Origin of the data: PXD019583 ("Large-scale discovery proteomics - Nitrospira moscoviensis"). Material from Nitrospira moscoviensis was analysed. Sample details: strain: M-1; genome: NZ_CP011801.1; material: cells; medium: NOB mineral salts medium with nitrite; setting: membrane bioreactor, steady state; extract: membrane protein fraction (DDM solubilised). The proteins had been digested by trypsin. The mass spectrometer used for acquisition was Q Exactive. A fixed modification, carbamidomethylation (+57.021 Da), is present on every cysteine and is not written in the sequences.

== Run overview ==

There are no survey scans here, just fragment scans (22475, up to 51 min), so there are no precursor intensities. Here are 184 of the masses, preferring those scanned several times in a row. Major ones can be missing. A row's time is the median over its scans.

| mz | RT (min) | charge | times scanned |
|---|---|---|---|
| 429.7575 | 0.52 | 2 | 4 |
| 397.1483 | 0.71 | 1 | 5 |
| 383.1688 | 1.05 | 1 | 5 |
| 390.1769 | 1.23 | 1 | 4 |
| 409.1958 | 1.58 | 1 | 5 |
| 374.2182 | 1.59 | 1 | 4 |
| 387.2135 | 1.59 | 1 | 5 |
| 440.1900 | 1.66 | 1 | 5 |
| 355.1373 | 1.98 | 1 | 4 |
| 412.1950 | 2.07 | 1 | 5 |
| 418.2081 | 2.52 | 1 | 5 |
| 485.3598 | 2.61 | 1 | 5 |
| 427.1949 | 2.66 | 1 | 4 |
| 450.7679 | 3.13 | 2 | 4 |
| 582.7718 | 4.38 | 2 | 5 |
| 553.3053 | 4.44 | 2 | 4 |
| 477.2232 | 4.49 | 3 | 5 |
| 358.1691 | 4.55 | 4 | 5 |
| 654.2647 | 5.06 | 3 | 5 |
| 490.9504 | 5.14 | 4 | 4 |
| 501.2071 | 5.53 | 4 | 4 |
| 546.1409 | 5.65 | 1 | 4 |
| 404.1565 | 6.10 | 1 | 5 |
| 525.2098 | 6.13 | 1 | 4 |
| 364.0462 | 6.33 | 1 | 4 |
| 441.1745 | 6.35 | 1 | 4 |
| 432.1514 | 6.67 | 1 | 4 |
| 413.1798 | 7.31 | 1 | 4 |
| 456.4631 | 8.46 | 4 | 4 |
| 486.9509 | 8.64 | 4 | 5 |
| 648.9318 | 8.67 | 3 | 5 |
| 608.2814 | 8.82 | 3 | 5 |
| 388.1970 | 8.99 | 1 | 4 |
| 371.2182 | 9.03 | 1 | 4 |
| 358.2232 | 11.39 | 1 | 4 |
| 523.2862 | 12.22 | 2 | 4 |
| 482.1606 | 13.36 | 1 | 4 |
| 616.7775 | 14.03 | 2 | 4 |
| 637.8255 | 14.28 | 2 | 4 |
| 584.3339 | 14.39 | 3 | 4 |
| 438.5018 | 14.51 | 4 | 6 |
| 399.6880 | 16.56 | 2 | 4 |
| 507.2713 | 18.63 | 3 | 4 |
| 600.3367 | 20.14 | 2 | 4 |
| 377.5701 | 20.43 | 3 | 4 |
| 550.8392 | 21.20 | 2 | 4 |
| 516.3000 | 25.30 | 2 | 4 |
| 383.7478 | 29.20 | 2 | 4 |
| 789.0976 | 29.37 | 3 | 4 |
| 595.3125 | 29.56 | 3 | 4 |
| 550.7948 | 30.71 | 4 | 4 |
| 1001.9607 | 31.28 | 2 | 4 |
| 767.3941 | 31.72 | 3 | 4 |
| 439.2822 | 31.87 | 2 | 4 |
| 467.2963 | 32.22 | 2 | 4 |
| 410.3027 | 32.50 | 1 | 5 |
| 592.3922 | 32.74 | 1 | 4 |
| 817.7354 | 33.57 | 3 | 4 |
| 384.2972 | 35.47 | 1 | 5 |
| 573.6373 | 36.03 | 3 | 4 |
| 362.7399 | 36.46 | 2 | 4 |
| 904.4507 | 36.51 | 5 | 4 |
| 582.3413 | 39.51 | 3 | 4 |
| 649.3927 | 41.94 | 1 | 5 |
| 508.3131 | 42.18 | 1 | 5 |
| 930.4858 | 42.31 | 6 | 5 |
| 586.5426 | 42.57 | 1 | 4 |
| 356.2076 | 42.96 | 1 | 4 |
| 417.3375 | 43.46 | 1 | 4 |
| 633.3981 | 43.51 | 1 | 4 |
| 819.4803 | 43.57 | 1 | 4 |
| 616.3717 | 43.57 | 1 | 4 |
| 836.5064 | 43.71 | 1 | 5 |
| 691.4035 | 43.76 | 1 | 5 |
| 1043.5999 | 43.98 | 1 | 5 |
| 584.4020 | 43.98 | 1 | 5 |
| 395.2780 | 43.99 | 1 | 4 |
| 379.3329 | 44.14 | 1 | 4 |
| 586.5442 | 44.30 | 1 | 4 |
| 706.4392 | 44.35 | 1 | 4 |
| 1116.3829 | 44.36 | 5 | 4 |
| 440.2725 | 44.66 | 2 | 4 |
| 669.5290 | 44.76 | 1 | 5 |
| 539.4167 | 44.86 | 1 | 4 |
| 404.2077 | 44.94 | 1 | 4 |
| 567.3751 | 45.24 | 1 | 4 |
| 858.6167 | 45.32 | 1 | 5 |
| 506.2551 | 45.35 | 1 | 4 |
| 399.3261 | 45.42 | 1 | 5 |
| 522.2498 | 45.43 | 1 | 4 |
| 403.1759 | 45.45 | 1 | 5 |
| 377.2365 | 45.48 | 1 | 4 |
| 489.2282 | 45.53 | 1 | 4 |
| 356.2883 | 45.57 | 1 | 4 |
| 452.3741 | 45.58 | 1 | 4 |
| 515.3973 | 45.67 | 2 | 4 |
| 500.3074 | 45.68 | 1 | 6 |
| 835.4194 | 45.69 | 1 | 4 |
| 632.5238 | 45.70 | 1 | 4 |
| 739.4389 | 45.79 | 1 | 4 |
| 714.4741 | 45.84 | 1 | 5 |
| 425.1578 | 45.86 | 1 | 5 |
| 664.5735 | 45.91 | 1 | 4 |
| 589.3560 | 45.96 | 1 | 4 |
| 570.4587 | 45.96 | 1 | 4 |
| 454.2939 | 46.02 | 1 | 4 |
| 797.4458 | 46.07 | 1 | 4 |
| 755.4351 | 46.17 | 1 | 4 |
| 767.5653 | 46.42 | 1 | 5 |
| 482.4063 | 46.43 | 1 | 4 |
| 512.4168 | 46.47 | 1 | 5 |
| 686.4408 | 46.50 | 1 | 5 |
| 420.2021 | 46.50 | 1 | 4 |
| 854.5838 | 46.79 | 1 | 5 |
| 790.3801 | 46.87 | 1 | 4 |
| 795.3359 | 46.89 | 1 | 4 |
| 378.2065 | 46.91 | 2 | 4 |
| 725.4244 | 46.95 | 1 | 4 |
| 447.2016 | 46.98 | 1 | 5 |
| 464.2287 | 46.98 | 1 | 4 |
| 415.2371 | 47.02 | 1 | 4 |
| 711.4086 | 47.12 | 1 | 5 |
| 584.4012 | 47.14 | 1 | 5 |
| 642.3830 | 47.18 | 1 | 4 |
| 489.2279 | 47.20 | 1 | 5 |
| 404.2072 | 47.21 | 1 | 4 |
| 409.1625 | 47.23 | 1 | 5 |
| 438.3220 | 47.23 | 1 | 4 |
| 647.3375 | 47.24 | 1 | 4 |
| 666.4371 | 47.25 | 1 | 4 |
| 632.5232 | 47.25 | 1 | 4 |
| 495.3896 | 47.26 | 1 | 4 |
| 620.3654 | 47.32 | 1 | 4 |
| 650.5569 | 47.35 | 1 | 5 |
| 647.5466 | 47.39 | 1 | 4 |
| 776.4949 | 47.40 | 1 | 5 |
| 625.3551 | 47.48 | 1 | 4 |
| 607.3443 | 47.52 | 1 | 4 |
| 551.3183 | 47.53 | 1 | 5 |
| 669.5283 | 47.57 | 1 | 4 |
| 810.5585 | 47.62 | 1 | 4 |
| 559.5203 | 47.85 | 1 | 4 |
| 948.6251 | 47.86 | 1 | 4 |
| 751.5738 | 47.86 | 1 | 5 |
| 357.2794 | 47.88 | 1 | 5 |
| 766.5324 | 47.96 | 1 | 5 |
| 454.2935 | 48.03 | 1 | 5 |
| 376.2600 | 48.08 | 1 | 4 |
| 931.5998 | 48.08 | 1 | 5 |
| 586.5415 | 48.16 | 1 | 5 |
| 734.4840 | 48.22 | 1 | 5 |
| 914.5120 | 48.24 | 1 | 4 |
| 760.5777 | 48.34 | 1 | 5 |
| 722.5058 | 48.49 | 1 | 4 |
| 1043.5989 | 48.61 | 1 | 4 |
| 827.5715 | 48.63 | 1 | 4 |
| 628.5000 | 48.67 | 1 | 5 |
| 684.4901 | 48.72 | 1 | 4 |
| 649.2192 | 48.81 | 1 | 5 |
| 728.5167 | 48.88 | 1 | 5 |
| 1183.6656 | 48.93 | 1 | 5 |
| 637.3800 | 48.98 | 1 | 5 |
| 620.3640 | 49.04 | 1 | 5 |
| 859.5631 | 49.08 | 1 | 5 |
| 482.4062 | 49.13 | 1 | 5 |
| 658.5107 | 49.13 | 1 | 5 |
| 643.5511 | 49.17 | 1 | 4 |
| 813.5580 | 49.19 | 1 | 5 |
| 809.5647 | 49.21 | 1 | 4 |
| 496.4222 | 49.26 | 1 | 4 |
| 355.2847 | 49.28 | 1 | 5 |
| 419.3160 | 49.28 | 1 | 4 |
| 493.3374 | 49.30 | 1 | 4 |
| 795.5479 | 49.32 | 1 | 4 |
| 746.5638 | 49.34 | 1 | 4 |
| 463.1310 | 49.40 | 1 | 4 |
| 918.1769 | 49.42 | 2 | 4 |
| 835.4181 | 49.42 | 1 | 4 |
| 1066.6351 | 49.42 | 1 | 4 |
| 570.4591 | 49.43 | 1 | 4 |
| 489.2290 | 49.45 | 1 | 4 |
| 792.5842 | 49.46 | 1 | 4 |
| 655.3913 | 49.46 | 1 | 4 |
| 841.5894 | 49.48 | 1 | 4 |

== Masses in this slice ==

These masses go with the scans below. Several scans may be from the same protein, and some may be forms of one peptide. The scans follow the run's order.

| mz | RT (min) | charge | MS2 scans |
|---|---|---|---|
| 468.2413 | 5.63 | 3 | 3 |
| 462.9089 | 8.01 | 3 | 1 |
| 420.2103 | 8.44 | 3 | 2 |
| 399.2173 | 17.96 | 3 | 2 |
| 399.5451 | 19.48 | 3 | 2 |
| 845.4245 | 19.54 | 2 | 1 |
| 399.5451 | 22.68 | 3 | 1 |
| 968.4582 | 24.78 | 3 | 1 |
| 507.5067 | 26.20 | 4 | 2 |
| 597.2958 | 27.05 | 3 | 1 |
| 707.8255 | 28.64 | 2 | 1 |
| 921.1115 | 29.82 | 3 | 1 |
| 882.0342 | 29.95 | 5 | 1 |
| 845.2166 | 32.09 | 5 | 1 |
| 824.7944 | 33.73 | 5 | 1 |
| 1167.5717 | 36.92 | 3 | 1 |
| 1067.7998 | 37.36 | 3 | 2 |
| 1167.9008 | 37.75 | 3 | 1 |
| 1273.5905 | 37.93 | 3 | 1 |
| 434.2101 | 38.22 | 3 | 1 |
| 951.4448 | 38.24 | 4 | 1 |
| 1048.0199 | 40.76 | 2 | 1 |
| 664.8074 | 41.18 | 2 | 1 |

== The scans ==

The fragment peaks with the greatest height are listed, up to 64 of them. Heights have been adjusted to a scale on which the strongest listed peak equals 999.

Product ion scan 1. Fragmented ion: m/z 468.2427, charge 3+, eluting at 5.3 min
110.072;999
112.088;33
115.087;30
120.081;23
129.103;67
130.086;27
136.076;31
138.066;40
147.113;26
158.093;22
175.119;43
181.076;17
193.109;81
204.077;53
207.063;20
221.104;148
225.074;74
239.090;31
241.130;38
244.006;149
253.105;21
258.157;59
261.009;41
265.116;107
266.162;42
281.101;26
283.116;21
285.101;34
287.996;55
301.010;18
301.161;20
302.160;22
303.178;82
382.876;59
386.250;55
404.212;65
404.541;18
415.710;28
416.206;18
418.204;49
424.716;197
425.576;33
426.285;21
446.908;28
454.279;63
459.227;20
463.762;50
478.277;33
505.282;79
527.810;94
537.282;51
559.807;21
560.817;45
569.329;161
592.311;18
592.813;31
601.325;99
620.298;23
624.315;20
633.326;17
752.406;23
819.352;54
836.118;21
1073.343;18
Fragment assignments: H immonium at 110.07; R-NH3 immonium at 112.09; y1-H2O at 129.10; y1-NH3 at 130.09; y1 at 147.11; b4²⁺ at 221.10; b2 at 285.10; y3-CH4SO at 386.25; precursor-CH4SO³⁺ at 446.91; y9-CH4SO²⁺ at 527.81; y9²⁺ at 559.81; y10-CH4SO²⁺ at 601.33; b10-NH3²⁺ at 620.30; y10-H2O²⁺ at 624.32; y10²⁺ at 633.33
Rank 1: HM(ox)VGNRIEM(ox)RK
Reliability: highly likely
Protein: Alginate export domain-containing protein (NITMOv2_4425, A0A0K2GIM6)

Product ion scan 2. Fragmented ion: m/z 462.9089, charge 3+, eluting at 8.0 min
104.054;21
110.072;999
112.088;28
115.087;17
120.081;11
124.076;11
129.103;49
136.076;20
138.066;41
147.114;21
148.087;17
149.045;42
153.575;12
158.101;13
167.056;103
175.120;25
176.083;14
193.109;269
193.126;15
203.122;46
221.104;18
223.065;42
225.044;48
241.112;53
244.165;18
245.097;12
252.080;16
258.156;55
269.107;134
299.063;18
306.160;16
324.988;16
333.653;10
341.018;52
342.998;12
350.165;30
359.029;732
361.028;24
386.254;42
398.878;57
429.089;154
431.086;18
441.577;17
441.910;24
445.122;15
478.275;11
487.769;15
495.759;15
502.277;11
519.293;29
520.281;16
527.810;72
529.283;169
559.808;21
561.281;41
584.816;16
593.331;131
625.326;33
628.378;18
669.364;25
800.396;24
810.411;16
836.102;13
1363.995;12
Relative to scan 1, this peptide measures about 16.00 Da lighter. Shared peaks include that scan's y1 and y9²⁺. Moved by the same mass, divided by the ion's charge: that scan's b2 to 269.11, y10²⁺ to 625.33.
Fragment assignments: M immonium at 104.05; H immonium at 110.07; R-NH3 immonium at 112.09; y1-H2O at 129.10; y1 at 147.11; a2 at 241.11; b2 at 269.11; b3-H2O at 350.17; y3-CH4SO at 386.25; precursor-CH4SO³⁺ at 441.58; precursor-CH4SO³⁺+i at 441.91; y9-CH4SO²⁺ at 527.81; y9²⁺ at 559.81; y4-H2O at 561.28; y10-CH4SO²⁺ at 593.33; y10²⁺ at 625.33; y5-CH4SO at 628.38
Rank 1: HMVGNRIEM(ox)RK
Reliability: highly likely
Protein: Alginate export domain-containing protein (NITMOv2_4425, A0A0K2GIM6)

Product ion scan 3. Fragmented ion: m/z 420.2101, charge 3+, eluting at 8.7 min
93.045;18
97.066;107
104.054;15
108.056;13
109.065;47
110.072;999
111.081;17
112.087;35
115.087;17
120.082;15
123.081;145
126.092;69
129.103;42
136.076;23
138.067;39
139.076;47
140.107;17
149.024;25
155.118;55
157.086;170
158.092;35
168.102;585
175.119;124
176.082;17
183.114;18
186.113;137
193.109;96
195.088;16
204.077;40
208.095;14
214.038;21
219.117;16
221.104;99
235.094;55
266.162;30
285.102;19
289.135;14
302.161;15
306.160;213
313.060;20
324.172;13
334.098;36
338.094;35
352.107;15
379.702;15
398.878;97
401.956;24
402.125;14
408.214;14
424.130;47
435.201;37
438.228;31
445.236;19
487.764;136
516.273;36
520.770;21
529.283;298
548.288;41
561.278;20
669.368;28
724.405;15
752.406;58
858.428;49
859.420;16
Compared with scan 1, the neutral mass is about 144.10 Da lighter. Recurring here: that scan's b2. Shifted by that mass, divided by the ion's charge: scan 1's y9²⁺ to 487.76 (y8²⁺ here), y10²⁺ to 561.28 (y9²⁺ here).
Fragment assignments: M immonium at 104.05; H immonium at 110.07; R-NH3 immonium at 112.09; y1-NH3 at 158.09; y1 at 175.12; b2-CH4SO at 221.10; b2 at 285.10; y2-NH3 at 289.14; y2 at 306.16; precursor-CH4SO³⁺ at 398.88; y3 at 435.20; y7²⁺ at 438.23; y8²⁺ at 487.76; y9-CH4SO²⁺ at 529.28; y4 at 548.29; y9²⁺ at 561.28; y7-NH3 at 858.43
Rank 1: HM(ox)VGNRIEMR
Reliability: almost certain
Protein: Alginate export domain-containing protein (NITMOv2_4425, A0A0K2GIM6)

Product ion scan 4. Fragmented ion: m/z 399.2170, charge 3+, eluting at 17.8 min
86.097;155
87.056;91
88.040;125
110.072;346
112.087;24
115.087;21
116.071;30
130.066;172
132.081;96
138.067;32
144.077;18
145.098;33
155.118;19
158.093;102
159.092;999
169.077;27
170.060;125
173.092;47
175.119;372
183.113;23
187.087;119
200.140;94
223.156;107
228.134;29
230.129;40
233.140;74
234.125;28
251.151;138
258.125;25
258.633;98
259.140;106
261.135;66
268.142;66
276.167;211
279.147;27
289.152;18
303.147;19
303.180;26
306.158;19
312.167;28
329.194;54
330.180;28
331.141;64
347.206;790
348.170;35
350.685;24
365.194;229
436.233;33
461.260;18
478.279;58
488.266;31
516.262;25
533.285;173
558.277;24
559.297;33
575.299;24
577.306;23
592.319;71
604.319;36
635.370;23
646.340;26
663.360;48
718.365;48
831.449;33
Fragment assignments: L/I immonium at 86.10; a1 at 87.06; H immonium at 110.07; R-NH3 immonium at 112.09; int. AT-CO at 145.10; y1-NH3 at 158.09; W immonium at 159.09; int. AT at 173.09; y1 at 175.12; a2 at 200.14; int. LH-CO at 223.16; b2 at 228.13; int. AW-CO at 230.13; int. LH at 251.15; int. AW at 258.13; y4-NH3²⁺ at 258.63; y2-NH3 at 259.14; y2 at 276.17; y3-H2O at 329.19; y3-NH3 at 330.18; y3 at 347.21; b3-NH3 at 348.17; y6-H2O²⁺ at 350.69; b3 at 365.19; int. HINA at 436.23; b4 at 478.28; y4-NH3 at 516.26; y4 at 533.29; b5-NH3 at 575.30; b5 at 592.32; y5 at 604.32; b6 at 663.36; y6 at 718.37; y7 at 831.45
Rank 1: NLHINAWATR
Reliability: almost certain
Protein: Alginate export domain-containing protein (NITMOv2_4425, A0A0K2GIM6)

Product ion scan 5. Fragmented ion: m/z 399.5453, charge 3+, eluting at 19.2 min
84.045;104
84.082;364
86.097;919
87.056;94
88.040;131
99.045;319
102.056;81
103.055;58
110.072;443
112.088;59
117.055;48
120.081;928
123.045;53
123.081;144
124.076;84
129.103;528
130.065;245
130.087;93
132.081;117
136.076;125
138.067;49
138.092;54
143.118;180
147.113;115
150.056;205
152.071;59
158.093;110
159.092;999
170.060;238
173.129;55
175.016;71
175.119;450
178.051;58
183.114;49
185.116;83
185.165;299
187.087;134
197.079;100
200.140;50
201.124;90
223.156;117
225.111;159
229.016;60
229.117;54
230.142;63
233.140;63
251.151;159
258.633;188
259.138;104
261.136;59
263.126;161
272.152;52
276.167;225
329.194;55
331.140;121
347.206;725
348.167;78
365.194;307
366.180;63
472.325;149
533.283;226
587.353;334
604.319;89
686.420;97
Relative to scan 4, this peptide measures about 0.98 Da heavier. Shared peaks include that scan's y1, y2, y3, y4 and y5. Shifted by that mass: scan 4's b2 to 229.12, b3 to 366.18.
Fragment assignments: L/I immonium at 86.10; N immonium at 87.06; a1 at 88.04; H immonium at 110.07; R-NH3 immonium at 112.09; y1-NH3 at 158.09; W immonium at 159.09; y1 at 175.12; a2 at 201.12; int. LH-CO at 223.16; b2 at 229.12; int. LH at 251.15; y4-NH3²⁺ at 258.63; y2-NH3 at 259.14; y2 at 276.17; y3-H2O at 329.19; y3 at 347.21; b3-H2O at 348.17; int. HIN at 365.19; b3 at 366.18; y4 at 533.28; y5 at 604.32
Rank 1: N(deam)LHINAWATR
Reliability: more likely than not
Alternative assignments: NLHIN(deam)AWATR [less likely]
The fragments leave the site open.
Protein: Alginate export domain-containing protein (NITMOv2_4425, A0A0K2GIM6)

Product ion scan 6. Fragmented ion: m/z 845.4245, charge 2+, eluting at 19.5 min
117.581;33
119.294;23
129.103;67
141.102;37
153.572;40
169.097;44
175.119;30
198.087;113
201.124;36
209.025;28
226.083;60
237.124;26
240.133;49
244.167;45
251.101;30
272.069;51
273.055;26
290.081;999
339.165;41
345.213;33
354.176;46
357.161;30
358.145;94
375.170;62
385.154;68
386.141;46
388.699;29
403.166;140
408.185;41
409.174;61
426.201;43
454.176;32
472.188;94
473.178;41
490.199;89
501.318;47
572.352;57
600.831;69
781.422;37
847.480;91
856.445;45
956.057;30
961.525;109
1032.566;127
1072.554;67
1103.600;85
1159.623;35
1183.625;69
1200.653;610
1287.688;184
Fragment assignments: y1-H2O at 129.10; int. PA-CO at 141.10; int. PA at 169.10; int. LS at 201.12; b2-CH4SO at 226.08; int. PAA at 240.13; b2-H2O at 272.07; b2-NH3 at 273.06; b2 at 290.08; b3-CH4SO at 339.17; y3 at 345.21; int. PAAN at 354.18; a3 at 375.17; b3-H2O at 385.15; b3-NH3 at 386.14; b3 at 403.17; b4-CH4SO at 426.20; b4-H2O at 472.19; b4-NH3 at 473.18; b4 at 490.20; y4 at 501.32; y5 at 572.35; y11²⁺ at 600.83; y7 at 847.48; y8 at 961.53; y9 at 1032.57; y10 at 1103.60; y11-NH3 at 1183.63; y11 at 1200.65; y12 at 1287.69
Rank 1: (fo)-NM(ox)LSPAANFQARPTK
Reliability: more likely than not
Protein: Alginate export domain-containing protein (NITMOv2_4425, A0A0K2GIM6), if the peptide is right

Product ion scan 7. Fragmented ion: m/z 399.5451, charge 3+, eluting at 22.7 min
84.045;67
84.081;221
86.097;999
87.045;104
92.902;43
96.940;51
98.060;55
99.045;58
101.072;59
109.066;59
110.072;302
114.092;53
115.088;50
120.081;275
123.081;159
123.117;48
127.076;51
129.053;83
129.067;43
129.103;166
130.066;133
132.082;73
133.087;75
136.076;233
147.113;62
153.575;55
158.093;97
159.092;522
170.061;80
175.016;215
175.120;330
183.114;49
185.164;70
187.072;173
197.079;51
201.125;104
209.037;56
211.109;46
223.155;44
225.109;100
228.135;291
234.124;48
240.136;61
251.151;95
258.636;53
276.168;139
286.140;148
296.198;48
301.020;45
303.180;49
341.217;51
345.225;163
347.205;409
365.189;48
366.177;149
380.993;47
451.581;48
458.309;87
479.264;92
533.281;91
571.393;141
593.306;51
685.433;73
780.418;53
Compared with scan 4, the neutral mass is about 0.98 Da heavier. Shared peaks include scan 4's y1, y2, y3 and y4. Shifted by that mass: scan 4's b3 to 366.18, b4 to 479.26, b5 to 593.31.
Fragment assignments: L/I immonium at 86.10; H immonium at 110.07; y1-NH3 at 158.09; W immonium at 159.09; y1 at 175.12; a2 at 201.13; b2-H2O at 211.11; int. LH-CO at 223.16; int. IN at 228.14; b4²⁺ at 240.14; int. LH at 251.15; y4-NH3²⁺ at 258.64; y2 at 276.17; y3 at 347.21; b3 at 366.18; b4 at 479.26; y4 at 533.28; b5 at 593.31
Rank 1: N(deam)LHINAWATR
Reliability: more likely than not
Alternative assignments: NLHIN(deam)AWATR [less likely]
The fragments leave the site open.
Protein: Alginate export domain-containing protein (NITMOv2_4425, A0A0K2GIM6)

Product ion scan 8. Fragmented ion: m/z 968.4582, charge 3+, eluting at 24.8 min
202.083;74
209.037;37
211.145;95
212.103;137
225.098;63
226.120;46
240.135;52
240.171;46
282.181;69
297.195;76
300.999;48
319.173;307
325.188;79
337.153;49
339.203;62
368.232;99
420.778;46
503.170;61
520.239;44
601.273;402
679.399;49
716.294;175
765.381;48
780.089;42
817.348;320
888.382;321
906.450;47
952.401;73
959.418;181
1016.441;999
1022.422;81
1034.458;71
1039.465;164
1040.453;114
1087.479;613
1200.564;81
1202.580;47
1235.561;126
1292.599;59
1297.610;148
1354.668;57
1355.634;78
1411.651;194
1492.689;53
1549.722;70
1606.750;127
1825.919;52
Fragment assignments: b2 at 202.08; int. PI at 211.15; int. GGP at 212.10; int. HS at 225.10; int. PIA at 282.18; y3 at 319.17; int. LGGP at 325.19; int. GPIA at 339.20; b5 at 503.17; y6-H2O at 601.27; y7 at 716.29; y8 at 817.35; y9 at 888.38; b9 at 952.40; y10 at 959.42; y11 at 1016.44; b10-NH3 at 1022.42; y12 at 1087.48; y13 at 1200.56; b12 at 1235.56; b13 at 1292.60; y14 at 1297.61; y16 at 1411.65; b15 at 1492.69; b16 at 1549.72; b17 at 1606.75
Rank 1: NSEGDLAQHSPVGSLGGPIAGAATN(-nh3)GQDGSR
Reliability: about even
Alternative assignments: NSEGDLAQHSPVGSLGGPIAGAATNGQ(-nh3)DGSR [less likely]
The fragments leave the site open.
Protein: Alginate export domain-containing protein (NITMOv2_4425, A0A0K2GIM6), if the peptide is right

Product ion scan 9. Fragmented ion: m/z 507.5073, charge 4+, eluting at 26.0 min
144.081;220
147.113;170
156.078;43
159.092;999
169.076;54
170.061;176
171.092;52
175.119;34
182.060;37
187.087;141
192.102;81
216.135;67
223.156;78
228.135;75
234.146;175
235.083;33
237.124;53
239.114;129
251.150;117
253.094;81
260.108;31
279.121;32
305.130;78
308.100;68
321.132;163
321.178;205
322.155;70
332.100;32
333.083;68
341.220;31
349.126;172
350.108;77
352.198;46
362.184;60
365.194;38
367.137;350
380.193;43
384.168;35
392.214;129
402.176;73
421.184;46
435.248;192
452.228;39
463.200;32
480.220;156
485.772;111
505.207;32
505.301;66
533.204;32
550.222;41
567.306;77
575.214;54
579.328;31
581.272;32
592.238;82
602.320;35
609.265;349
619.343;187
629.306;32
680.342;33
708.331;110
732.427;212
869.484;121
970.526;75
Fragment assignments: y1 at 147.11; W immonium at 159.09; y2-H2O at 216.14; int. HI-CO at 223.16; int. LN at 228.14; y2 at 234.15; int. TH at 239.11; int. HI at 251.15; int. DH at 253.09; y3 at 321.18; int. LNL at 341.22; b3-H2O at 349.13; b3-NH3 at 350.11; int. THL at 352.20; int. HIE-H2O at 362.18; int. HLN at 365.19; b3 at 367.14; int. HIE at 380.19; int. YTH-H2O at 384.17; y4 at 392.21; int. YTH at 402.18; y8²⁺ at 435.25; a4 at 452.23; b4-NH3 at 463.20; b4 at 480.22; y9²⁺ at 485.77; y5 at 505.30; y10²⁺ at 567.31; a5 at 581.27; b5-NH3 at 592.24; y6-NH3 at 602.32; b5 at 609.27; y6 at 619.34; a6 at 680.34; b6 at 708.33; y7 at 732.43; y8 at 869.48; y9 at 970.53
Rank 1: NDHIEVWYTHLNLASSK
Reliability: almost certain
Protein: Alginate export domain-containing protein (NITMOv2_4425, A0A0K2GIM6)

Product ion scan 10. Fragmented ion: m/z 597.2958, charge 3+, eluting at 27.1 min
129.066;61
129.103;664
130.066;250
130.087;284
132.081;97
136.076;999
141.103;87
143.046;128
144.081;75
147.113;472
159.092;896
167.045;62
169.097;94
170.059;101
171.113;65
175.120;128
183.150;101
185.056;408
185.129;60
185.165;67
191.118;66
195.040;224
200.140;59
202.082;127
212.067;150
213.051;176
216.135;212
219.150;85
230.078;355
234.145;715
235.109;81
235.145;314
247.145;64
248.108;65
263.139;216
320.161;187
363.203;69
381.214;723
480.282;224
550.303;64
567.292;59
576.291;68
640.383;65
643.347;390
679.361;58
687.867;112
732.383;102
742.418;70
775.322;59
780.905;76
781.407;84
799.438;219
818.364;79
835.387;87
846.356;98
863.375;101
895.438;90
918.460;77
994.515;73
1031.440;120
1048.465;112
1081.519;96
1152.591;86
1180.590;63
Fragment assignments: int. GA at 129.07; y1-H2O at 129.10; y1-NH3 at 130.09; Y immonium at 136.08; y1 at 147.11; W immonium at 159.09; a2 at 202.08; b2-H2O at 212.07; b2-NH3 at 213.05; y2-H2O at 216.14; int. VF-CO at 219.15; b2 at 230.08; y2 at 234.15; int. FS at 235.11; int. VY-CO at 235.15; int. VF at 247.15; int. VY at 263.14; int. GVY at 320.16; y3-H2O at 363.20; y3 at 381.21; y4 at 480.28; y5 at 643.35; y12²⁺ at 687.87; y6 at 742.42; b6-NH3 at 775.32; y13²⁺ at 780.91; y13²⁺+i at 781.41; y7 at 799.44; a7 at 835.39; b7-NH3 at 846.36; b7 at 863.38; precursor²⁺ at 895.44; b9-NH3 at 1031.44; b9 at 1048.47
Rank 1: DNWYRGAQGVYVFSK
Reliability: almost certain
Protein: Alginate export domain-containing protein (NITMOv2_4425, A0A0K2GIM6)

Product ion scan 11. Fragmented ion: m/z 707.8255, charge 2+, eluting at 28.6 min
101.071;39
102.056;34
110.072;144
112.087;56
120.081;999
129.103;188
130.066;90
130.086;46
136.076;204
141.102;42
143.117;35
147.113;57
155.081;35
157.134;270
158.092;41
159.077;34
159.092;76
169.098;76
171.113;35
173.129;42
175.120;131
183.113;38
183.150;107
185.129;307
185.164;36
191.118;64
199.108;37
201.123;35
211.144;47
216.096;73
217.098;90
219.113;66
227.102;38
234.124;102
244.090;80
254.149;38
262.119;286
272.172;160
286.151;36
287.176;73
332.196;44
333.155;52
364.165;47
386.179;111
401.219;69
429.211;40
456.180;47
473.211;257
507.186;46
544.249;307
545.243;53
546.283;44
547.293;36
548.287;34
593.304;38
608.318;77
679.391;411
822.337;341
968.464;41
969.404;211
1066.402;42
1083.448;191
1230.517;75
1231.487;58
Fragment assignments: R-NH3 immonium at 112.09; F immonium at 120.08; Y immonium at 136.08; a2 at 157.13; y1-NH3 at 158.09; int. AS at 159.08; y1 at 175.12; b2 at 185.13; int. AF-CO at 191.12; int. ASG at 216.10; int. AF at 219.11; int. FN-CO at 234.12; int. FN at 262.12; b3 at 332.20; int. AFN at 333.16; y4 at 386.18; b4-NH3 at 429.21; y5-NH3 at 456.18; y5 at 473.21; y6 at 544.25; b5 at 593.30; y8 at 822.34; y9 at 969.40; y10 at 1083.45; y11 at 1230.52
Rank 1: LAFNFDYASGD(-h2o)GR
Reliability: highly likely
Protein: Alginate export domain-containing protein (NITMOv2_4425, A0A0K2GIM6)

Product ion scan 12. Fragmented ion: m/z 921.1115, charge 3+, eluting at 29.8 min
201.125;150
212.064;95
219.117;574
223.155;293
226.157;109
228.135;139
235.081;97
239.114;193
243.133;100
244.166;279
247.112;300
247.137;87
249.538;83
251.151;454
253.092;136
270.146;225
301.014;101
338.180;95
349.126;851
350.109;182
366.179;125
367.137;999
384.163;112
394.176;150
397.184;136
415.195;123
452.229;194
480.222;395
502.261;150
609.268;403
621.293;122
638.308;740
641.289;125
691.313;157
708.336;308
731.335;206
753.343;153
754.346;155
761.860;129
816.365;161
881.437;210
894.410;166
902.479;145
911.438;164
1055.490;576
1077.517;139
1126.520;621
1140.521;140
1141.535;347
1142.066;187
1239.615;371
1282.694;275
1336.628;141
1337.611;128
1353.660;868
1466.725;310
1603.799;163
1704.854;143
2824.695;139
Compared with scan 9, the neutral mass is about 734.31 Da heavier. Recurring here: scan 9's b3, b4, b5 and b6. Shifted by that mass: scan 9's y1 to 881.44 (y6 here), y3 to 1055.49 (y8 here), y4 to 1126.52 (y9 here), y5 to 1239.62 (y10 here), y6 to 1353.66 (y11 here).
Fragment assignments: b2-H2O at 212.06; int. HI-CO at 223.16; int. LN at 228.14; int. TH at 239.11; int. IE at 243.13; int. HI at 251.15; int. DH at 253.09; y2 at 338.18; b3-H2O at 349.13; b3-NH3 at 350.11; int. DHI at 366.18; b3 at 367.14; a4 at 452.23; b4 at 480.22; b5 at 609.27; y4 at 638.31; b6-NH3 at 691.31; b6 at 708.34; y5 at 753.34; b12²⁺ at 761.86; y6 at 881.44; b7 at 894.41; y8 at 1055.49; y9 at 1126.52; b9-H2O at 1140.52; y18²⁺ at 1141.54; y10 at 1239.62; y11-NH3 at 1336.63; y11 at 1353.66; y12 at 1466.73; y13 at 1603.80; y14 at 1704.85
Rank 1: NDHIEVWYTHLNLASSKDNWYR
Reliability: almost certain
Protein: Alginate export domain-containing protein (NITMOv2_4425, A0A0K2GIM6)

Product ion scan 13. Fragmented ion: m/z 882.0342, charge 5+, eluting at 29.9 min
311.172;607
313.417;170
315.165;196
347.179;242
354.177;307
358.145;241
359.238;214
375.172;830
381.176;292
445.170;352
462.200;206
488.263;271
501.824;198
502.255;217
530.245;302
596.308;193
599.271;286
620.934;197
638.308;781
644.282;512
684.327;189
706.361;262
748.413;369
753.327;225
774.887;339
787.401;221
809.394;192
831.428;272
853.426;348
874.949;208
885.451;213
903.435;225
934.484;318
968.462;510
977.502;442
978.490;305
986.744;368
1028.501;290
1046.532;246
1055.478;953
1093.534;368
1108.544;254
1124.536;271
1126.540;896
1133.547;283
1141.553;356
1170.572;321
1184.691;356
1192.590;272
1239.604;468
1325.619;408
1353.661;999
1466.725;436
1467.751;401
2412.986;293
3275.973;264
Fragment assignments: b3-CH4SO at 311.17; a3 at 347.18; int. PAAN at 354.18; b3-NH3 at 358.15; b3 at 375.17; b4-NH3 at 445.17; b4 at 462.20; y4 at 638.31; y5 at 753.33; y7 at 968.46; y8 at 1055.48; y9 at 1126.54; y18²⁺ at 1141.55; y10 at 1239.60; y11 at 1353.66; y12 at 1466.73
Rank 1: NM(ox)LSPAANFQARPTKN(deam)DHIEVWYTHLNLASSKDNWYR as its M+1 isotope
Reliability: less likely
Alternative assignments: NM(ox)LSPAAN(deam)FQARPTKNDHIEVWYTHLNLASSKDNWYR as its M+1 isotope [less likely]; NM(ox)LSPAANFQARPTKNDHIEVWYTHLNLASSKDNWYR as its M+2 isotope [less likely]; NM(ox)LSPAANFQ(deam)ARPTKNDHIEVWYTHLNLASSKDNWYR as its M+1 isotope [less likely]
The 1 Da shift has two readings: isotope or deamidation.
Protein: Alginate export domain-containing protein (NITMOv2_4425, A0A0K2GIM6)

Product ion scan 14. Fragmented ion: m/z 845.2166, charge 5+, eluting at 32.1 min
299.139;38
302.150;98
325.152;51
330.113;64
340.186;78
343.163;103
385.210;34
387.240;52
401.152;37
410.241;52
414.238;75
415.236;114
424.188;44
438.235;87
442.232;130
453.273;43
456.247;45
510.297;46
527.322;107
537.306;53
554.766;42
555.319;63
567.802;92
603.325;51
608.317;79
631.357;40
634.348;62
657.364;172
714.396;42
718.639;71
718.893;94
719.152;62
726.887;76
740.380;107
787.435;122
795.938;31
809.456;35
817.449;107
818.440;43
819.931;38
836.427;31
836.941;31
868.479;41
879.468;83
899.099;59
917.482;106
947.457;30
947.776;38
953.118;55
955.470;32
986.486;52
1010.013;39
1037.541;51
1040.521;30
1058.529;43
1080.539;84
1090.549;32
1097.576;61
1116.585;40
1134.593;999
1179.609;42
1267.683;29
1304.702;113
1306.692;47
Fragment assignments: y5 at 603.33; y12²⁺ at 634.35; y14²⁺ at 726.89; y6 at 740.38; y7 at 868.48; y26³⁺ at 953.12; y10-NH3 at 1080.54; y10 at 1097.58; y12 at 1267.68
Rank 1: SVPGFLIEPYYVYYSNRYGSNDNAGQGLGTAKHSNQVR
Reliability: about even
Protein: Alginate export domain-containing protein (NITMOv2_4425, A0A0K2GIM6), if the peptide is right

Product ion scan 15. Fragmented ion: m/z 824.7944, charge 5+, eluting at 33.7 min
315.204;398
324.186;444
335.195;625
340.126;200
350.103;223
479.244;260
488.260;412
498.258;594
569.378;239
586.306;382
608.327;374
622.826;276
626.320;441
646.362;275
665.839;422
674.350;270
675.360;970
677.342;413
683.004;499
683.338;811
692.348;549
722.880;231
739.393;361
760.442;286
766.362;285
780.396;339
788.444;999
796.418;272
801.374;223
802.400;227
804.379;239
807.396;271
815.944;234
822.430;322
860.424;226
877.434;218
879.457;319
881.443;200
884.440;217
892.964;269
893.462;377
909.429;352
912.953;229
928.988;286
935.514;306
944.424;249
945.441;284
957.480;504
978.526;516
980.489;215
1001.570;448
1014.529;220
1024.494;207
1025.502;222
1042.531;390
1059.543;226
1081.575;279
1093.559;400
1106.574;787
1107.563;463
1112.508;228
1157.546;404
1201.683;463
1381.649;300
Fragment assignments: y3 at 335.20; int. SHD at 340.13; b9-NH3²⁺ at 488.26; y4 at 498.26; y5 at 626.32; b12²⁺ at 665.84; b6 at 675.36; b18³⁺ at 683.00; b18³⁺+i at 683.34; y6 at 739.39; b7 at 788.44; y14²⁺ at 801.37; b16-NH3²⁺ at 884.44; b16²⁺ at 892.96; b16²⁺+i at 893.46; b8 at 935.51; y17²⁺ at 944.42; b17-H2O²⁺ at 957.48; y9-CH4SO at 978.53; y9-NH3 at 1025.50; y9 at 1042.53; y10-CH4SO at 1093.56; b10 at 1106.57; y10 at 1157.55; y12 at 1381.65
Rank 1: AGRQYVIFGNHSLFGHFDWANTGYSHDGVM(ox)LQYSTK
Reliability: highly likely
Protein: Alginate export domain-containing protein (NITMOv2_4425, A0A0K2GIM6)

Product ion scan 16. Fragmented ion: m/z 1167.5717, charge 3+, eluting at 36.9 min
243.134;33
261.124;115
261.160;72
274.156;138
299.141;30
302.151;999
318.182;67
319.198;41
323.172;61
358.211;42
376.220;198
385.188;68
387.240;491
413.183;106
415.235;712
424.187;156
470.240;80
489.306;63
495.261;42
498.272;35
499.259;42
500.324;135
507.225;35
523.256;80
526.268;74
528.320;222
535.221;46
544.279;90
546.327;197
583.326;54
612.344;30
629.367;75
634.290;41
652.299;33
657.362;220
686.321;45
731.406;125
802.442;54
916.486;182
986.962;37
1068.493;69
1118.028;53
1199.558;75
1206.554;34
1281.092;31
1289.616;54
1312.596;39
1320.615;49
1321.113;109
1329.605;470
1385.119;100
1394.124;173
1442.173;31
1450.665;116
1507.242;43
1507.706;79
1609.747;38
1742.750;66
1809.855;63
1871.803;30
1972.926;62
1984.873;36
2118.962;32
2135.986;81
Fragment assignments: int. IE at 243.13; int. PY at 261.12; int. FL at 261.16; int. PGF at 302.15; int. GFL at 318.18; y3 at 319.20; b4-H2O at 323.17; y4-H2O at 358.21; y4 at 376.22; int. PGFL at 415.24; int. PYY at 424.19; b5-H2O at 470.24; y5 at 489.31; int. PYYV at 523.26; y6-H2O at 528.32; y6 at 546.33; b6-H2O at 583.33; y7-NH3 at 657.36; int. PYYVY at 686.32; y8 at 731.41; y9 at 802.44; y10 at 916.49; y19²⁺ at 986.96; y20²⁺ at 1068.49; y21²⁺ at 1118.03; y22²⁺ at 1199.56; y23²⁺ at 1281.09; y14 at 1289.62; y24-H2O²⁺ at 1320.62; y24-NH3²⁺ at 1321.11; y24²⁺ at 1329.61; y25-H2O²⁺ at 1385.12; y25²⁺ at 1394.12; y26-NH3²⁺ at 1442.17; y26²⁺ at 1450.67; y18 at 1809.86; y19 at 1972.93; y20-NH3 at 2118.96; y20 at 2135.99
Rank 1: SVPGFLIEPYYVYYSNRYGSNDNAGQGLGTAK
Reliability: almost certain
Protein: Alginate export domain-containing protein (NITMOv2_4425, A0A0K2GIM6)

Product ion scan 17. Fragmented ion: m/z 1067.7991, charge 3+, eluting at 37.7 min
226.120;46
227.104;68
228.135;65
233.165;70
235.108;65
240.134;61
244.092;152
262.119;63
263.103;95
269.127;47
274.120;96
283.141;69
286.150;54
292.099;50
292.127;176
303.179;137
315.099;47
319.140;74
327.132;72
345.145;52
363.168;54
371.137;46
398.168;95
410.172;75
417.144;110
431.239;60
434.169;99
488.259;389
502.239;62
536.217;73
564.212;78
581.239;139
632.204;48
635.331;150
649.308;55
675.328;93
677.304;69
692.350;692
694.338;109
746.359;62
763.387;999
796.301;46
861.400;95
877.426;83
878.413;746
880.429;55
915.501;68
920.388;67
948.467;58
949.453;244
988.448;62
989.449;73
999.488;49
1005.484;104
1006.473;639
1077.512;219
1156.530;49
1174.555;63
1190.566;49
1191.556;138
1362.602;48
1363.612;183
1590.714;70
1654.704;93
Fragment assignments: int. IN at 228.14; int. AY at 235.11; int. NE at 244.09; int. NF at 262.12; int. FD at 263.10; y2-NH3 at 286.15; int. GSM(ox) at 292.10; y2 at 303.18; b3 at 319.14; int. NET-H2O at 327.13; int. NET at 345.15; int. AYQ at 363.17; int. FDF at 410.17; b4-NH3 at 417.14; y3 at 431.24; b4 at 434.17; y4 at 488.26; b5-NH3 at 564.21; b5 at 581.24; y5 at 635.33; y6-NH3 at 675.33; b6-NH3 at 677.30; y6 at 692.35; y7-NH3 at 746.36; y7 at 763.39; y8 at 878.41; b8-NH3 at 920.39; y9 at 949.45; y10-NH3 at 989.45; y10 at 1006.47; y11 at 1077.51; y12 at 1191.56; y14 at 1363.61; y17 at 1654.70
Rank 1: GNFDFINETAYQFGSM(ox)GDNAGAN(deam)AGFGQQR
Reliability: almost certain
Protein: Alginate export domain-containing protein (NITMOv2_4425, A0A0K2GIM6)

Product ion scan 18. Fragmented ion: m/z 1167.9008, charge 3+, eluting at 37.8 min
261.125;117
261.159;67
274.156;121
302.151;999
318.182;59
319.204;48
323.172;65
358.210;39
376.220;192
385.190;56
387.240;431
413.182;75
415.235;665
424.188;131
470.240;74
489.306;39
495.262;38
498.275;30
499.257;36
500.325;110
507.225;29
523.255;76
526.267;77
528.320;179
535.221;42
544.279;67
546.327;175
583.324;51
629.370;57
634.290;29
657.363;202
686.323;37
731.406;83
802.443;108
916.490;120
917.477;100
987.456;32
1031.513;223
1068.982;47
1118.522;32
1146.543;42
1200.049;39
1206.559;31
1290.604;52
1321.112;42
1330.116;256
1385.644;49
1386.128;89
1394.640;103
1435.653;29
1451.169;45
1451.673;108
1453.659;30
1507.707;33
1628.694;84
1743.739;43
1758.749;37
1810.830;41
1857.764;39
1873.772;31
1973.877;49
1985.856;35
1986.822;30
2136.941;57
Compared with scan 16, the neutral mass is about 0.99 Da heavier. Shared peaks include scan 16's y3, y4, y5, y6, y8, y9 and y10. Moved by the same mass, divided by the ion's charge: that scan's y14 to 1290.60, y18 to 1810.83, y19 to 1973.88, y19²⁺ to 987.46, y20 to 2136.94.
Fragment assignments: int. PY at 261.13; int. FL at 261.16; int. PGF at 302.15; int. GFL at 318.18; y3 at 319.20; b4-H2O at 323.17; y4-H2O at 358.21; y4 at 376.22; int. PGFL at 415.24; int. PYY at 424.19; b5-H2O at 470.24; y5 at 489.31; int. PYYV at 523.26; y6-H2O at 528.32; y6 at 546.33; b6-H2O at 583.32; y7-NH3 at 657.36; int. PYYVY at 686.32; y8 at 731.41; y9 at 802.44; y10 at 916.49; y19²⁺ at 987.46; y11 at 1031.51; y20²⁺ at 1068.98; y21²⁺ at 1118.52; y12 at 1146.54; y22²⁺ at 1200.05; y14 at 1290.60; y24-H2O²⁺ at 1321.11; y24²⁺ at 1330.12; y25-H2O²⁺ at 1385.64; b24²⁺ at 1386.13; y25²⁺ at 1394.64; y15-H2O at 1435.65; y26²⁺ at 1451.17; y26²⁺+i at 1451.67; y15 at 1453.66; y27²⁺ at 1507.71; y18 at 1810.83; y19 at 1973.88; y20 at 2136.94
Rank 1: SVPGFLIEPYYVYYSNRYGSN(deam)DNAGQGLGTAK
Reliability: almost certain
Protein: Alginate export domain-containing protein (NITMOv2_4425, A0A0K2GIM6)

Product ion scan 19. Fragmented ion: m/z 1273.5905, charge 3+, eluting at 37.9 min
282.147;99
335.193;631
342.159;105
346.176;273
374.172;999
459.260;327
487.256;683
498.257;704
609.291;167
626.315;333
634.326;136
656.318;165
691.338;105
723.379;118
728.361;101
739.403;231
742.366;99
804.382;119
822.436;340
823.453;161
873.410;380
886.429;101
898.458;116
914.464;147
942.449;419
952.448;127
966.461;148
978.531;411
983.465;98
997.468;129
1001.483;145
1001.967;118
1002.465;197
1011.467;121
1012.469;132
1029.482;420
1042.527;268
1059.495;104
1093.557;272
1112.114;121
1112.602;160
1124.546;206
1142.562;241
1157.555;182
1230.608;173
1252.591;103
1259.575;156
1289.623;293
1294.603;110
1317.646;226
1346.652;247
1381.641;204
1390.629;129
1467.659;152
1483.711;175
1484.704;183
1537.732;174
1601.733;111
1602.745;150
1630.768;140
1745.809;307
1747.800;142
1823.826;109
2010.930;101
Relative to scan 15, this peptide measures about 301.19 Da lighter. The peaks in common include that scan's y3, y4, y5, y6, y9, y10 and y12. Moved by the same mass, divided by the ion's charge: that scan's b6 to 374.17 (b3 here), b7 to 487.26 (b4 here), b8 to 634.33 (b5 here), b16²⁺ to 742.37 (b13²⁺ here).
Fragment assignments: y3 at 335.19; int. FGH at 342.16; a3 at 346.18; b3 at 374.17; a4 at 459.26; b4 at 487.26; y4 at 498.26; y5-NH3 at 609.29; y5 at 626.32; b5 at 634.33; b6 at 691.34; y6 at 739.40; b13²⁺ at 742.37; y7-CH4SO at 822.44; b15²⁺ at 873.41; y7 at 886.43; b8 at 942.45; b16²⁺ at 966.46; y9-CH4SO at 978.53; a9 at 1001.48; b17²⁺ at 1001.97; b17²⁺+i at 1002.47; b9-H2O at 1011.47; b9-H2O+i at 1012.47; b9 at 1029.48; y9 at 1042.53; y10-CH4SO at 1093.56; b10-H2O at 1124.55; b10 at 1142.56; y10 at 1157.56; y11-CH4SO at 1230.61; b11 at 1289.62; y11 at 1294.60; y12-CH4SO at 1317.65; b12 at 1346.65; y12 at 1381.64; b13 at 1483.71; b13+i at 1484.70; y14-CH4SO at 1537.73; y14 at 1601.73; y14+i at 1602.75; b14 at 1630.77; b15 at 1745.81
Rank 1: (pyro)-QYVIFGNHSLFGHFDWANTGYSHDGVM(ox)LQYSTK
Reliability: almost certain
Protein: Alginate export domain-containing protein (NITMOv2_4425, A0A0K2GIM6)

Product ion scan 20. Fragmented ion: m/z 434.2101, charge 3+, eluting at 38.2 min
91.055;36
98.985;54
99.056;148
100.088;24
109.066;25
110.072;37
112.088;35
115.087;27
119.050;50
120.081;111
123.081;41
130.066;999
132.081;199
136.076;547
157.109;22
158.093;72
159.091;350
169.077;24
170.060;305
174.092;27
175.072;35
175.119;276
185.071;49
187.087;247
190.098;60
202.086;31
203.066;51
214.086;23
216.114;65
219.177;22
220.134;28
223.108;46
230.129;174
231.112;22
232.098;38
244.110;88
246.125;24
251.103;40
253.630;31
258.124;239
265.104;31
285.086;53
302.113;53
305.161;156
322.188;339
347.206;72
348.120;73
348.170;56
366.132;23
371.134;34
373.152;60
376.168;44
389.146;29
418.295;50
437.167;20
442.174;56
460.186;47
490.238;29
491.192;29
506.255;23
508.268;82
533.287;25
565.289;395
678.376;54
Fragment assignments: R-NH3 immonium at 112.09; F immonium at 120.08; Y immonium at 136.08; y1-H2O at 157.11; y1-NH3 at 158.09; W immonium at 159.09; int. DS-CO at 175.07; y1 at 175.12; int. DS at 203.07; int. GW-CO at 216.11; int. SY-CO at 223.11; a2 at 230.13; int. GW at 244.11; y3-NH3²⁺ at 246.13; int. SY at 251.10; b2 at 258.12; int. WD at 302.11; y2-NH3 at 305.16; y2 at 322.19; int. DSY-H2O at 348.12; int. DSY at 366.13; int. WDS-H2O at 371.13; b3 at 373.15; int. WDS at 389.15; b4-H2O at 442.17; b4 at 460.19; y3 at 508.27; y4 at 565.29; y5 at 678.38
Rank 1: AWDSYLGWFR
Reliability: almost certain
Protein: Alginate export domain-containing protein (NITMOv2_4425, A0A0K2GIM6)

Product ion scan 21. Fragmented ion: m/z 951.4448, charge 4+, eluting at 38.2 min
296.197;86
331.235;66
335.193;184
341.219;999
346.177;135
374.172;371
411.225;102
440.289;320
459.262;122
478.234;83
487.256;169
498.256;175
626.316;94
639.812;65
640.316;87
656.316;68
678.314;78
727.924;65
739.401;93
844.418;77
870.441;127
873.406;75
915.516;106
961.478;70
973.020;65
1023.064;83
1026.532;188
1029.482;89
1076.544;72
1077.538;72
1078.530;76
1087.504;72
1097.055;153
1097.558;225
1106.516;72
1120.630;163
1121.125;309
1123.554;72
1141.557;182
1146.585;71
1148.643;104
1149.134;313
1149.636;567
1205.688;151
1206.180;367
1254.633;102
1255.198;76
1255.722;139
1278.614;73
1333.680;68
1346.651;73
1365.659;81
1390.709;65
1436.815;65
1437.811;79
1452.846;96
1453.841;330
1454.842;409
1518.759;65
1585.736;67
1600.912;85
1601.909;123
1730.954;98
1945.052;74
Relative to scan 19, this peptide measures about 16.00 Da lighter. Recurring here: scan 19's b4, b9, b12, b15²⁺, y3, y4, y5 and y6. Shifted by that mass: that scan's y7 to 870.44, y9 to 1026.53, y10 to 1141.56, y11 to 1278.61, y12 to 1365.66.
Fragment assignments: y3 at 335.19; a3 at 346.18; b3 at 374.17; a4 at 459.26; b4 at 487.26; y4 at 498.26; y5 at 626.32; y11²⁺ at 639.81; y11²⁺+i at 640.32; y6 at 739.40; y7 at 870.44; b15²⁺ at 873.41; y9 at 1026.53; b9 at 1029.48; y10-H2O at 1123.55; y10 at 1141.56; y11 at 1278.61; b12 at 1346.65; y12 at 1365.66; y14 at 1585.74
Rank 1: (pyro)-QYVIFGNHSLFGHFDWANTGYSHDGVMLQYSTK
Reliability: highly likely
Protein: Alginate export domain-containing protein (NITMOv2_4425, A0A0K2GIM6)

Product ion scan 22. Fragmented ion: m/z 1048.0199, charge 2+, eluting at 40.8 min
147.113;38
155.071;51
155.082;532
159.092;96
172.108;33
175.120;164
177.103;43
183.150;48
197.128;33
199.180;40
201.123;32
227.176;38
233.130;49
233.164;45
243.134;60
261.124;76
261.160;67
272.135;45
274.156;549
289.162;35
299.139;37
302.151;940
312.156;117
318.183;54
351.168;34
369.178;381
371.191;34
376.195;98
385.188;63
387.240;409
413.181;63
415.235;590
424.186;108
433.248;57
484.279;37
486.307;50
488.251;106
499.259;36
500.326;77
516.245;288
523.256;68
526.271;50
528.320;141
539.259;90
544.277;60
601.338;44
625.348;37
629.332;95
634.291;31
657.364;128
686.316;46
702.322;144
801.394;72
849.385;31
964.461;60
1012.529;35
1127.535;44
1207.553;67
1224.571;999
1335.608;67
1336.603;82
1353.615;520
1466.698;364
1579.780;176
Fragment assignments: int. PG at 155.08; y1 at 175.12; int. VP at 197.13; int. LI-CO at 199.18; int. LI at 227.18; int. PY-CO at 233.13; int. FL-CO at 233.16; int. IE at 243.13; int. PY at 261.12; int. FL at 261.16; y2-NH3 at 272.14; y2 at 289.16; int. PGF at 302.15; b3 at 312.16; int. GFL at 318.18; b4-H2O at 351.17; b4 at 369.18; y3 at 376.20; int. PGFL at 415.24; int. PYY at 424.19; a5 at 488.25; b5 at 516.25; int. PYYV at 523.26; int. PGFLI at 528.32; y4 at 539.26; a6 at 601.34; b6 at 629.33; int. PGFLIE at 657.36; int. PYYVY at 686.32; y5 at 702.32; y6 at 801.39; int. PYYVYY at 849.39; y7 at 964.46; y9-NH3 at 1207.55; y9 at 1224.57; y10-H2O at 1335.61; y10-H2O+i at 1336.60; y10 at 1353.62; y11 at 1466.70; y12 at 1579.78
Rank 1: (fo)-SVPGFLIEPYYVYYSNR
Reliability: highly likely
Protein: Alginate export domain-containing protein (NITMOv2_4425, A0A0K2GIM6)

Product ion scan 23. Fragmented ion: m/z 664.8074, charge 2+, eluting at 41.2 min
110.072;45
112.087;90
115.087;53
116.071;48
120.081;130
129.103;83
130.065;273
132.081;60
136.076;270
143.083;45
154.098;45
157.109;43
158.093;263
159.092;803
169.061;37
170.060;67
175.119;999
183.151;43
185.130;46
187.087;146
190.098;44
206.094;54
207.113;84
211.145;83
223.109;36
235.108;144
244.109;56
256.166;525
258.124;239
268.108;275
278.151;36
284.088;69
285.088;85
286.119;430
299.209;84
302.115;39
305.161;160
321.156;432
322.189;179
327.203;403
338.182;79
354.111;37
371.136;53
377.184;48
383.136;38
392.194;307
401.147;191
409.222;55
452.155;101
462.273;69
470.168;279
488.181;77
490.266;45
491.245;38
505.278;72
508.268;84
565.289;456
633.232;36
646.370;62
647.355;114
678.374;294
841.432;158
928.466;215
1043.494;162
Relative to scan 20, the neutral mass is about 27.99 Da heavier. The peaks in common include that scan's y1, y2, y3, y4 and y5. Moved by the same mass: scan 20's b2 to 286.12, b3 to 401.15, b4 to 488.18.
Fragment assignments: R-NH3 immonium at 112.09; F immonium at 120.08; Y immonium at 136.08; y1-H2O at 157.11; y1-NH3 at 158.09; W immonium at 159.09; y1 at 175.12; int. GW at 244.11; a2 at 258.12; b2-H2O at 268.11; b2 at 286.12; int. WD at 302.12; y2-NH3 at 305.16; y2 at 322.19; b3-H2O at 383.14; b3 at 401.15; b4-H2O at 470.17; b4 at 488.18; y3-NH3 at 491.25; y3 at 508.27; y4 at 565.29; b5-H2O at 633.23; y5 at 678.37; y6 at 841.43; y7 at 928.47; y8 at 1043.49
Rank 1: (fo)-AWDSYLGWFR
Reliability: highly likely
Protein: Alginate export domain-containing protein (NITMOv2_4425, A0A0K2GIM6)

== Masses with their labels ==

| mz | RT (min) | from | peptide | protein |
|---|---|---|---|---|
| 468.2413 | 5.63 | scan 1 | HM(ox)VGNRIEM(ox)RK | Alginate export domain-containing protein (A0A0K2GIM6) |
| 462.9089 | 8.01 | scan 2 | HMVGNRIEM(ox)RK | Alginate export domain-containing protein (A0A0K2GIM6) |
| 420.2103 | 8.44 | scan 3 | HM(ox)VGNRIEMR | Alginate export domain-containing protein (A0A0K2GIM6) |
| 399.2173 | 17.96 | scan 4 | NLHINAWATR | Alginate export domain-containing protein (A0A0K2GIM6) |
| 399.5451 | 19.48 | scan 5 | N(deam)LHINAWATR (site uncertain) | Alginate export domain-containing protein (A0A0K2GIM6) |
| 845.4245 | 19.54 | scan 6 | (fo)-NM(ox)LSPAANFQARPTK (uncertain) | Alginate export domain-containing protein (A0A0K2GIM6), if the peptide is right |
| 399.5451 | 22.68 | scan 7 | N(deam)LHINAWATR (site uncertain) | Alginate export domain-containing protein (A0A0K2GIM6) |
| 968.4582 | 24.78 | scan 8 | NSEGDLAQHSPVGSLGGPIAGAATN(-nh3)GQDGSR (uncertain) | Alginate export domain-containing protein (A0A0K2GIM6), if the peptide is right |
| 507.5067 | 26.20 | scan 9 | NDHIEVWYTHLNLASSK | Alginate export domain-containing protein (A0A0K2GIM6) |
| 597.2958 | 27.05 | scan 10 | DNWYRGAQGVYVFSK | Alginate export domain-containing protein (A0A0K2GIM6) |
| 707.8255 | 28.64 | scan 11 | LAFNFDYASGD(-h2o)GR | Alginate export domain-containing protein (A0A0K2GIM6) |
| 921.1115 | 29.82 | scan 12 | NDHIEVWYTHLNLASSKDNWYR | Alginate export domain-containing protein (A0A0K2GIM6) |
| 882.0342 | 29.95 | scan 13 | NM(ox)LSPAANFQARPTKN(deam)DHIEVWYTHLNLASSKDNWYR as its M+1 isotope (uncertain) | Alginate export domain-containing protein (A0A0K2GIM6) |
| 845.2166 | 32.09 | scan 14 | SVPGFLIEPYYVYYSNRYGSNDNAGQGLGTAKHSNQVR (uncertain) | Alginate export domain-containing protein (A0A0K2GIM6), if the peptide is right |
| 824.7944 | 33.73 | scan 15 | AGRQYVIFGNHSLFGHFDWANTGYSHDGVM(ox)LQYSTK | Alginate export domain-containing protein (A0A0K2GIM6) |
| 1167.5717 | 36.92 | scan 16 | SVPGFLIEPYYVYYSNRYGSNDNAGQGLGTAK | Alginate export domain-containing protein (A0A0K2GIM6) |
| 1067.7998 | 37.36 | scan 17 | GNFDFINETAYQFGSM(ox)GDNAGAN(deam)AGFGQQR | Alginate export domain-containing protein (A0A0K2GIM6) |
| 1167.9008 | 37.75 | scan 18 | SVPGFLIEPYYVYYSNRYGSN(deam)DNAGQGLGTAK | Alginate export domain-containing protein (A0A0K2GIM6) |
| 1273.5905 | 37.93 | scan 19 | (pyro)-QYVIFGNHSLFGHFDWANTGYSHDGVM(ox)LQYSTK | Alginate export domain-containing protein (A0A0K2GIM6) |
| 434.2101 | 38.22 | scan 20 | AWDSYLGWFR | Alginate export domain-containing protein (A0A0K2GIM6) |
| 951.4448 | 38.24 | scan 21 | (pyro)-QYVIFGNHSLFGHFDWANTGYSHDGVMLQYSTK | Alginate export domain-containing protein (A0A0K2GIM6) |
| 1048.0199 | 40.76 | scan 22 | (fo)-SVPGFLIEPYYVYYSNR | Alginate export domain-containing protein (A0A0K2GIM6) |
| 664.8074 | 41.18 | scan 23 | (fo)-AWDSYLGWFR | Alginate export domain-containing protein (A0A0K2GIM6) |

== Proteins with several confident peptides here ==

- Scans 1, 2, 3, 4, 5, 7, 9, 10, 11, 12, 13, 15, 16, 17, 18, 19, 20, 21, 22 and 23: 14 peptides of Alginate export domain-containing protein (NITMOv2_4425, A0A0K2GIM6). These scans cover residues 217-262, 306-337, 344-394, 410-422 and 461-507 of its 568 residues. Scans 6, 8 and 14 may belong here too.